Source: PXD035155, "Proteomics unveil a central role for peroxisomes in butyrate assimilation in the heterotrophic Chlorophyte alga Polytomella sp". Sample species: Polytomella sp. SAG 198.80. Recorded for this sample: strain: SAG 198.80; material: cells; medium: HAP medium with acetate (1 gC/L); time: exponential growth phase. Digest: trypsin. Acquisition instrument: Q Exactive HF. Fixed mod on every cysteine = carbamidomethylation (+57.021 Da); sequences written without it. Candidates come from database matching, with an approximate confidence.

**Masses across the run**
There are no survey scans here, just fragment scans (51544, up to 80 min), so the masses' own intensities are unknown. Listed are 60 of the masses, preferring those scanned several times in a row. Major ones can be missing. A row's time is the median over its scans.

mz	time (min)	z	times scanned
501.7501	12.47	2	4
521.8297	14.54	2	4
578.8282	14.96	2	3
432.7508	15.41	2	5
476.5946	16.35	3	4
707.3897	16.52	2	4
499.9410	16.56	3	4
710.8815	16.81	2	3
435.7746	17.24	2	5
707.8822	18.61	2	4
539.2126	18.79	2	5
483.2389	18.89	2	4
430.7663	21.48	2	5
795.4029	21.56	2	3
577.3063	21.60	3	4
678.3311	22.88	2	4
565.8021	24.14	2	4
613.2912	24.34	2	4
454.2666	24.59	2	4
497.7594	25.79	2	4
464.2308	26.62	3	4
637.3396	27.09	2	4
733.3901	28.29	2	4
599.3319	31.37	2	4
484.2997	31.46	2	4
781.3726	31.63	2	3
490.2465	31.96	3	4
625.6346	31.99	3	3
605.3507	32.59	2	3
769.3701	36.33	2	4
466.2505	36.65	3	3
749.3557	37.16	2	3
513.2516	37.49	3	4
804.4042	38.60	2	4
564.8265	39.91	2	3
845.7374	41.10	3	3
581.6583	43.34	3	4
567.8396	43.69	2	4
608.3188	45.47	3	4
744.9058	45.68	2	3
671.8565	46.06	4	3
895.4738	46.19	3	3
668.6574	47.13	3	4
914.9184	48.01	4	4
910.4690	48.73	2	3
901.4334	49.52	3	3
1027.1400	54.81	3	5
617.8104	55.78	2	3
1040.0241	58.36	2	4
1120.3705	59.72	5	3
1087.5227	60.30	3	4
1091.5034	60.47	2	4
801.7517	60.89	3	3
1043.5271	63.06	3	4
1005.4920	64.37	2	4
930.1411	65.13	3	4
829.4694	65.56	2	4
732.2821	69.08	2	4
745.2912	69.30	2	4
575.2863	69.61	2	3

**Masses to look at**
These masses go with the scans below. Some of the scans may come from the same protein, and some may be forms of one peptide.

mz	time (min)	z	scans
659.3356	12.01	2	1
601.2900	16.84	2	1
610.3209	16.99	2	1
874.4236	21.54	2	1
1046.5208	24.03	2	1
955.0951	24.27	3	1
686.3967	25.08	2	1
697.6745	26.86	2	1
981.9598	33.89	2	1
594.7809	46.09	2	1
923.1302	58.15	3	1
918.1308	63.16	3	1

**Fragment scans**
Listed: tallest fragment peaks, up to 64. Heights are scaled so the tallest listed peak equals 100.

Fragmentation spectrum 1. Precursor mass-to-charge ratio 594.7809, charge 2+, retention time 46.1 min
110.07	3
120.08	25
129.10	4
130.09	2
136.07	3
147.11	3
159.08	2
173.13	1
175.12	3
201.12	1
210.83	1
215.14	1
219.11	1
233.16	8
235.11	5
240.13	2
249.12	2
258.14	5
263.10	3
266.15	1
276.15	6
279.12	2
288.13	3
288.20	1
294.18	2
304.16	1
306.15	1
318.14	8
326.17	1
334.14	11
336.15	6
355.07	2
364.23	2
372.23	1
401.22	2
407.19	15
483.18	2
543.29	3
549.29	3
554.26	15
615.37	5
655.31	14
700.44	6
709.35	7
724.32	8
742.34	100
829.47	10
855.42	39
Ions assigned: 120.08 [imm F], 129.10 [y1-H2O], 130.09 [y1-NH3], 147.11 [y1], 159.08 [a2], 173.13 [int LS-CO], 201.12 [int LS], 235.11 [int DF-CO], 249.12 [int TF], 258.14 [y2-H2O], 263.10 [int DF], 276.15 [y2], 279.12 [int FM], 318.14 [int STF-H2O], 334.14 [b3], 336.15 [int STF], 407.19 [y3], 554.26 [y4], 655.31 [y5], 742.34 [y6], 855.42 [y7]
Likeliest peptide: ADFLSTFMEK
Posterior probability: 99%
Source protein: superoxide dismutase (PPAR00522_LOCUS19972, A0A7S0VK88, Polytomella parva)

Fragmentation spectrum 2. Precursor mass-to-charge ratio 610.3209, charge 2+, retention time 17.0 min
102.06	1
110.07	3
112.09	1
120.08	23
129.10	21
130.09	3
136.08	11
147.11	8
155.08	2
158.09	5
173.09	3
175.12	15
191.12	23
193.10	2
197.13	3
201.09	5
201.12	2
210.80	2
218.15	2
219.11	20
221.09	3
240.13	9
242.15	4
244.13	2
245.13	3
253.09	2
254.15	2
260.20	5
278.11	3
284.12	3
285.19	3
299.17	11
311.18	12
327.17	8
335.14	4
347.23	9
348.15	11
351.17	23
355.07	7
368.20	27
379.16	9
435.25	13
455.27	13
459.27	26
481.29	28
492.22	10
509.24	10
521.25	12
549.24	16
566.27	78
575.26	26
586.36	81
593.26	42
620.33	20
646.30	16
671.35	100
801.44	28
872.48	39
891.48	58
Ions assigned: 102.06 [imm E], 120.08 [imm F], 191.12 [a2], 219.11 [b2], 240.13 [int PAA], 260.20 [y2], 327.17 [int PAAS], 347.23 [y3], 348.15 [b3], 586.36 [y6], 801.44 [y8], 872.48 [y9]
Likeliest peptide: FAEATNPAASKL
Posterior probability: 99%
Source protein: superoxide dismutase (PPAR00522_LOCUS19972, A0A7S0VK88, Polytomella parva)

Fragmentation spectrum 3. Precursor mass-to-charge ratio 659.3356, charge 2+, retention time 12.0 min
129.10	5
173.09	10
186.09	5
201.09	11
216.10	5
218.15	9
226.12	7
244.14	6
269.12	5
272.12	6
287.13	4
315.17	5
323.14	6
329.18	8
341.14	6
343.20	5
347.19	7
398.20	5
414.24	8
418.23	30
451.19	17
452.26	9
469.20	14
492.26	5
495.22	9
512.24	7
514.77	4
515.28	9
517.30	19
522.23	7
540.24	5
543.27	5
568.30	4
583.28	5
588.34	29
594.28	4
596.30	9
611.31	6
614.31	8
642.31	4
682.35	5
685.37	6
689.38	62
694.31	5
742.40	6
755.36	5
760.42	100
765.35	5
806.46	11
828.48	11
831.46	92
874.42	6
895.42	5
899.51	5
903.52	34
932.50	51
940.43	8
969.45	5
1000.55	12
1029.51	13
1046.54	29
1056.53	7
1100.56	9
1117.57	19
Ions assigned: 129.10 [y1-H2O], 173.09 [a2], 186.09 [int AN], 201.09 [b2], 216.10 [int NT], 218.15 [y2], 269.12 [int ANT-H2O], 272.12 [b3], 287.13 [int ANT], 315.17 [int AATA], 329.18 [y3-H2O], 343.20 [int ATAV], 347.19 [y3], 418.23 [y4], 469.20 [b5-H2O], 514.77 [y11-H2O²⁺], 517.30 [y5], 540.24 [b6-H2O], 588.34 [y6], 689.38 [y7], 760.42 [y8], 831.46 [y9], 932.50 [y10], 1029.51 [y11-NH3], 1046.54 [y11], 1100.56 [y12-NH3]
Likeliest peptide: EAANTAATAVAEAK
Posterior probability: 99%
Source protein: Uncharacterized protein (PPAR00522_LOCUS7321, A0A7S0YDV1, Polytomella parva)

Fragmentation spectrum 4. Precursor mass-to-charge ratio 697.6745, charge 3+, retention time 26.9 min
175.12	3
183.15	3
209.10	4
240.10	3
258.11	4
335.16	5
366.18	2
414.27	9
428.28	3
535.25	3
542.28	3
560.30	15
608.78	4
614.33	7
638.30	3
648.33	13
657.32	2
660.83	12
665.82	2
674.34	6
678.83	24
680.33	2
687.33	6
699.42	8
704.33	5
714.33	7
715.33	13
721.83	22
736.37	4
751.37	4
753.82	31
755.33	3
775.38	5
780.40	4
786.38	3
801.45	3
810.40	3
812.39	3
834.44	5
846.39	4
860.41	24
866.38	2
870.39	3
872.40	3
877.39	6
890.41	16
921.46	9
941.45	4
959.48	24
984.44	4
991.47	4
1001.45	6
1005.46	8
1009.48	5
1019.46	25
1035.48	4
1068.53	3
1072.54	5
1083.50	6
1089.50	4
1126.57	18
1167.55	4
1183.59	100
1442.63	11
Ions assigned: 535.25 [b4], 560.30 [y5], 648.33 [b5], 657.32 [y6-NH3], 674.34 [y6], 775.38 [y7], 860.41 [b7], 872.40 [y8-H2O], 890.41 [y8], 959.48 [b8], 1001.45 [y9-H2O], 1019.46 [y9], 1183.59 [b10-H2O]
Likeliest peptide: KQYDIPDVIEDTNPQTSK
Posterior probability: 99%
Source protein: Cleft lip and palate associated transmembrane protein (PPAR00522_LOCUS17944, A0A7S0YSI7, Polytomella parva)

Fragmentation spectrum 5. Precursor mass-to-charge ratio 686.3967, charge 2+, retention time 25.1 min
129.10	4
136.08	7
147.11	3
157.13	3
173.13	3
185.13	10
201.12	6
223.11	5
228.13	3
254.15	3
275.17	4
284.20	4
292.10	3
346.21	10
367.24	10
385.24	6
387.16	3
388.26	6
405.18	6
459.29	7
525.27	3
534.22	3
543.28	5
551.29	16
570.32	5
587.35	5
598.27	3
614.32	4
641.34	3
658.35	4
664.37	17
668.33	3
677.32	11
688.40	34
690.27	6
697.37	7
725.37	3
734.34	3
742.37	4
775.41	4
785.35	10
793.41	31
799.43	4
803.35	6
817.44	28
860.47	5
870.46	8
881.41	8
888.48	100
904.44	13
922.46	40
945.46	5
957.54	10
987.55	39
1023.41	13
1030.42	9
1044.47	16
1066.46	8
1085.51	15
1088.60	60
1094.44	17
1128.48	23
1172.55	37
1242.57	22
Ions assigned: 129.10 [y1-H2O], 147.11 [y1], 157.13 [a2], 185.13 [b2], 201.12 [y2-NH3], 275.17 [y3], 284.20 [b3], 346.21 [y4], 367.24 [b4-H2O], 385.24 [b4], 459.29 [y5], 587.35 [y6], 688.40 [y7], 799.43 [y8-H2O], 817.44 [y8], 870.46 [y9-H2O], 888.48 [y9], 987.55 [y10], 1088.60 [y11]
Likeliest peptide: LAVTVAETQLAGAK
Posterior probability: 99%
Source protein: Uncharacterized protein (PPAR00522_LOCUS7321, A0A7S0YDV1, Polytomella parva)

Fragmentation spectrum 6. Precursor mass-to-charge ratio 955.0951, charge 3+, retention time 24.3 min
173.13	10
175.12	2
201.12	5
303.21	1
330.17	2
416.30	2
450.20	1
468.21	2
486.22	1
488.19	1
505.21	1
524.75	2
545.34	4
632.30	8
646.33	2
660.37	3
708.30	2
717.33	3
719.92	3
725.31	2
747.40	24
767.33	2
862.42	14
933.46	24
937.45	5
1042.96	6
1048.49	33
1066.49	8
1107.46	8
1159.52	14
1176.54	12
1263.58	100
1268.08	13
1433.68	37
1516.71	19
Ions assigned: 173.13 [a2], 175.12 [y1], 201.12 [b2], 303.21 [y2], 330.17 [b3], 416.30 [y3], 450.20 [int SSFQ], 486.22 [b5-H2O], 505.21 [int QM[Oxidation]QT], 524.75 [y9²⁺], 545.34 [y4], 632.30 [y11²⁺], 660.37 [y5], 747.40 [y6], 862.42 [y7], 933.46 [y8], 1042.96 [y18²⁺], 1048.49 [y9], 1159.52 [y10-NH3], 1176.54 [y10], 1263.58 [y11], 1433.68 [y13]
Likeliest peptide: SIESSFQM[Oxidation]QTQM[Oxidation]GISQDADSDEIKR
Posterior probability: 99%
Source protein: Cleft lip and palate associated transmembrane protein (PPAR00522_LOCUS17944, A0A7S0YSI7, Polytomella parva)

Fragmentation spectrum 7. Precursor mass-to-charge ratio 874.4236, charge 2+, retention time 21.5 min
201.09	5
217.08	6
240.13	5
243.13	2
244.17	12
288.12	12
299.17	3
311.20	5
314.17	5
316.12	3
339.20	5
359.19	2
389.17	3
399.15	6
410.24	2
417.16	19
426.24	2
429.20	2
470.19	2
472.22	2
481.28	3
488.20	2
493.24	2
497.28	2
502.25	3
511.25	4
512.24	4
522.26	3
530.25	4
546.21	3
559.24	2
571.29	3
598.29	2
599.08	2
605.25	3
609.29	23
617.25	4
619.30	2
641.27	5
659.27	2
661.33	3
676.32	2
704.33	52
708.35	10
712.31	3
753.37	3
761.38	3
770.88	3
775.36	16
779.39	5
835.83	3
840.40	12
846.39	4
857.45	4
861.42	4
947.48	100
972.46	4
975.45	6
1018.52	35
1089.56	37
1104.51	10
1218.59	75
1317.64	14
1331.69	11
Ions assigned: 201.09 [int AE], 217.08 [b2], 240.13 [int AAP], 243.13 [int EI], 244.17 [y2], 288.12 [b3], 314.17 [int AEI], 316.12 [int DAE], 339.20 [int PAAV], 359.19 [y3], 389.17 [a4], 399.15 [b4-H2O], 417.16 [b4], 426.24 [int PAAVS], 429.20 [int DAEI], 502.25 [a5], 512.24 [b5-H2O], 522.26 [y4], 530.25 [b5], 609.29 [y5], 641.27 [b6-H2O], 708.35 [y6], 712.31 [b7-H2O], 761.38 [y7-H2O], 779.39 [y7], 947.48 [y9], 1018.52 [y10], 1089.56 [y11], 1331.69 [y13]
Likeliest peptide: TDAEIEAAPAAVSYDPK
Posterior probability: 99%
Source protein: Cleft lip and palate associated transmembrane protein (PPAR00522_LOCUS17944, A0A7S0YSI7, Polytomella parva)

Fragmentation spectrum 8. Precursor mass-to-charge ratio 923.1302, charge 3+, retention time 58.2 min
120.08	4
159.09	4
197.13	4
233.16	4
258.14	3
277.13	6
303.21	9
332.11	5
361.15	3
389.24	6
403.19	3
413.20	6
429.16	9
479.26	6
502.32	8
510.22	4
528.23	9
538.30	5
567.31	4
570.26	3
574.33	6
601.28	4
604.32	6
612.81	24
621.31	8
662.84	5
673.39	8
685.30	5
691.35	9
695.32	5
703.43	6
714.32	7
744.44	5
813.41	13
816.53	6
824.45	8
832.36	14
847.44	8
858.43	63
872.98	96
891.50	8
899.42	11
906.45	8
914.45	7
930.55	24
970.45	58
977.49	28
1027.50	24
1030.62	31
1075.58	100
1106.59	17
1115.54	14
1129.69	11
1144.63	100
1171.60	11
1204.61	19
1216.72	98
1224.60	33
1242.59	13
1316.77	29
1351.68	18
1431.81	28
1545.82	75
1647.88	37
Ions assigned: 120.08 [imm F], 159.09 [imm W], 233.16 [a2], 303.21 [y2], 538.30 [y10²⁺], 574.33 [y5], 673.39 [y6], 744.44 [y7], 891.50 [y8], 899.42 [b8-H2O], 1075.58 [y10], 1351.68 [y12]
Likeliest peptide: FLPPVEM[Oxidation]SELAWFEPSFAVGVDKR
Posterior probability: 90%
Source protein: Cleft lip and palate associated transmembrane protein (PPAR00522_LOCUS17944, A0A7S0YSI7, Polytomella parva)

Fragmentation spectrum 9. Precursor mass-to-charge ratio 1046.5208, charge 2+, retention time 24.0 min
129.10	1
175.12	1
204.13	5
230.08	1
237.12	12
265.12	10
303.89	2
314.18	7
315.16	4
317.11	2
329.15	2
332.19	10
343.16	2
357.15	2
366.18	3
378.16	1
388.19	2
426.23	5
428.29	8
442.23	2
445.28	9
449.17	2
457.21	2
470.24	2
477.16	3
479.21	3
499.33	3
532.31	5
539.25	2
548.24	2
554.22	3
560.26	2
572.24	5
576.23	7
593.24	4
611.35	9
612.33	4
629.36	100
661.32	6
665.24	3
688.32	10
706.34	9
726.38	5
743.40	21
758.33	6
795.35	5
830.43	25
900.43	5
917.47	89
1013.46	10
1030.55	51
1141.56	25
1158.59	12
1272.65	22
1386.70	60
Ions assigned: 129.10 [y1-H2O], 204.13 [y2], 230.08 [int DN], 237.12 [a2], 265.12 [b2], 314.18 [y3-H2O], 315.16 [y3-NH3], 329.15 [int VDN], 332.19 [y3], 343.16 [int DNL], 357.15 [int NNQ], 378.16 [int YVD], 426.23 [int PSLQ], 442.23 [int VDNL], 445.28 [y4], 479.21 [b4], 532.31 [y5], 576.23 [b5-NH3], 611.35 [y6-H2O], 612.33 [y6-NH3], 629.36 [y6], 688.32 [b6-H2O], 706.34 [b6], 726.38 [y7-NH3], 743.40 [y7], 830.43 [y8], 900.43 [y9-NH3], 917.47 [y9], 1030.55 [y10], 1158.59 [y11], 1272.65 [y12], 1386.70 [y13]
Likeliest peptide: TYVDNLNNQISSNPSLQGK
Posterior probability: 99%
Source protein: superoxide dismutase (PPAR00522_LOCUS19972, A0A7S0VK88, Polytomella parva)

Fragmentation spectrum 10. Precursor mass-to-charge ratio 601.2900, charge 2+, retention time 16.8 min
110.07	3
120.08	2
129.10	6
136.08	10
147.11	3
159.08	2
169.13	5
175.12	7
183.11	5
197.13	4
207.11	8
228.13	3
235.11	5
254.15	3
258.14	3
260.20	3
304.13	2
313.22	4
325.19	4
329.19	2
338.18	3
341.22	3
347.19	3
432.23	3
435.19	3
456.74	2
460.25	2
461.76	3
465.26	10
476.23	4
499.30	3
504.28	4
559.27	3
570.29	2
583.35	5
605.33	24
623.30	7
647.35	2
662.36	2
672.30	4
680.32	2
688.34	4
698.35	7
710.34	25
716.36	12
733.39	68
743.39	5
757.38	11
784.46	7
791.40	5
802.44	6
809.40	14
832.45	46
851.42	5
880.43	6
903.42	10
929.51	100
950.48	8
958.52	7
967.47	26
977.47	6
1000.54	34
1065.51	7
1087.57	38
Ions assigned: 120.08 [imm F], 129.10 [y1-H2O], 136.08 [imm Y], 147.11 [y1], 207.11 [a2], 235.11 [b2], 258.14 [y2-H2O], 304.13 [b3-H2O], 347.19 [y3], 476.23 [y4], 623.30 [y5], 710.34 [y6], 809.40 [y7], 967.47 [y9]
Likeliest peptide: YASAVSFEAEK
Posterior probability: 99%
Source protein: Uncharacterized protein (PPAR00522_LOCUS7321, A0A7S0YDV1, Polytomella parva)

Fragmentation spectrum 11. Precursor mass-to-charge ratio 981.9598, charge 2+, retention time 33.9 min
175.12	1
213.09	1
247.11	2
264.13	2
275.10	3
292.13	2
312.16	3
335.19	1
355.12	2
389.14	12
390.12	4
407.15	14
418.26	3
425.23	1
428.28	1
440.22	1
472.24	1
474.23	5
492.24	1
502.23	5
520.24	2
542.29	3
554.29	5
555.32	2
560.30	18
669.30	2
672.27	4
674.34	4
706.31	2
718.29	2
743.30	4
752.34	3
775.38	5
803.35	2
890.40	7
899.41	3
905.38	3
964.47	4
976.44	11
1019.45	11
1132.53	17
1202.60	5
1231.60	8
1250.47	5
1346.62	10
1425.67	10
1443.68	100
Against scan 4, this peptide measures about 128.10 Da lighter. Shared peaks include scan 4's y5, y6, y7, y8 and y9. Moved by the same mass: scan 4's b4 to 407.15 (b3 here), b5 to 520.24 (b4 here).
Ions assigned: 213.09 [int PD], 264.13 [a2], 275.10 [b2-NH3], 292.13 [b2], 312.16 [int PDV], 335.19 [y3], 389.14 [b3-H2O], 390.12 [b3-NH3], 407.15 [b3], 425.23 [int IPDV], 492.24 [a4], 502.23 [b4-H2O], 520.24 [b4], 542.29 [y5-H2O], 560.30 [y5], 669.30 [int PDVIED], 674.34 [y6], 775.38 [y7], 890.40 [y8], 1019.45 [y9], 1132.53 [y10], 1231.60 [y11], 1346.62 [y12], 1425.67 [y13-H2O], 1443.68 [y13]
Likeliest peptide: QYDIPDVIEDTNPQTSK
Posterior probability: 99%
Source protein: Cleft lip and palate associated transmembrane protein (PPAR00522_LOCUS17944, A0A7S0YSI7, Polytomella parva)

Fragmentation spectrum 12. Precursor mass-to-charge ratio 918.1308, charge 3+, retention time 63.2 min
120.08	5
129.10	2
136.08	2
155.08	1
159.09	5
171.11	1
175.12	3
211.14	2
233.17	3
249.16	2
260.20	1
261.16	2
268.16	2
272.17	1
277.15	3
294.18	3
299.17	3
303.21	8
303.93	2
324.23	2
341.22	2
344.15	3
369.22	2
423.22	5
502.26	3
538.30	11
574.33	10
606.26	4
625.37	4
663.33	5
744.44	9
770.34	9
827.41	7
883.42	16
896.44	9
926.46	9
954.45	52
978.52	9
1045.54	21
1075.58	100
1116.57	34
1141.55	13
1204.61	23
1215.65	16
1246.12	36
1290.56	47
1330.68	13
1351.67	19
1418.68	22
Ions assigned: 120.08 [imm F], 159.09 [imm W], 175.12 [y1], 233.17 [a2], 261.16 [b2], 294.18 [int PPV], 303.21 [y2], 423.22 [int PPVE], 502.26 [int PSFAV], 538.30 [y10²⁺], 574.33 [y5], 744.44 [y7], 978.52 [y9], 1075.58 [y10], 1204.61 [y11], 1246.12 [y22²⁺]
Likeliest peptide: FLPPVEMSELAWFEPSFAVGVDKR at M+1
Posterior probability: 90%
Source protein: Cleft lip and palate associated transmembrane protein (PPAR00522_LOCUS17944, A0A7S0YSI7, Polytomella parva)

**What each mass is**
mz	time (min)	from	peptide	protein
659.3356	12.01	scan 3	EAANTAATAVAEAK	Uncharacterized protein (A0A7S0YDV1)
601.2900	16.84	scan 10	YASAVSFEAEK	Uncharacterized protein (A0A7S0YDV1)
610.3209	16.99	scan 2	FAEATNPAASKL	superoxide dismutase (A0A7S0VK88)
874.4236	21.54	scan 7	TDAEIEAAPAAVSYDPK	Cleft lip and palate associated transmembrane protein (A0A7S0YSI7)
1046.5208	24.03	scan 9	TYVDNLNNQISSNPSLQGK	superoxide dismutase (A0A7S0VK88)
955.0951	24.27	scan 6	SIESSFQM[Oxidation]QTQM[Oxidation]GISQDADSDEIKR	Cleft lip and palate associated transmembrane protein (A0A7S0YSI7)
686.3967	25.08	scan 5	LAVTVAETQLAGAK	Uncharacterized protein (A0A7S0YDV1)
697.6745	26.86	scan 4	KQYDIPDVIEDTNPQTSK	Cleft lip and palate associated transmembrane protein (A0A7S0YSI7)
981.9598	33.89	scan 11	QYDIPDVIEDTNPQTSK	Cleft lip and palate associated transmembrane protein (A0A7S0YSI7)
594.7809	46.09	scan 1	ADFLSTFMEK	superoxide dismutase (A0A7S0VK88)
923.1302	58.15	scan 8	FLPPVEM[Oxidation]SELAWFEPSFAVGVDKR	Cleft lip and palate associated transmembrane protein (A0A7S0YSI7)
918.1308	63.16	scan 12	FLPPVEMSELAWFEPSFAVGVDKR at M+1	Cleft lip and palate associated transmembrane protein (A0A7S0YSI7)

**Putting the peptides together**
- Scans 1, 2 and 9: 3 peptides of superoxide dismutase (PPAR00522_LOCUS19972, A0A7S0VK88, Polytomella parva). These scans cover residues 106-124, 250-259 and 270-281 of its 281 residues.
- Scans 3, 5 and 10: 3 peptides of Uncharacterized protein (PPAR00522_LOCUS7321, A0A7S0YDV1, Polytomella parva). These scans cover residues 223-236, 272-285 and 389-399 of its 626 residues.
- Scans 4, 6, 7, 8, 11 and 12: 5 peptides of Cleft lip and palate associated transmembrane protein (PPAR00522_LOCUS17944, A0A7S0YSI7, Polytomella parva). These scans cover residues 49-66, 94-117, 189-205 and 293-317 of its 620 residues.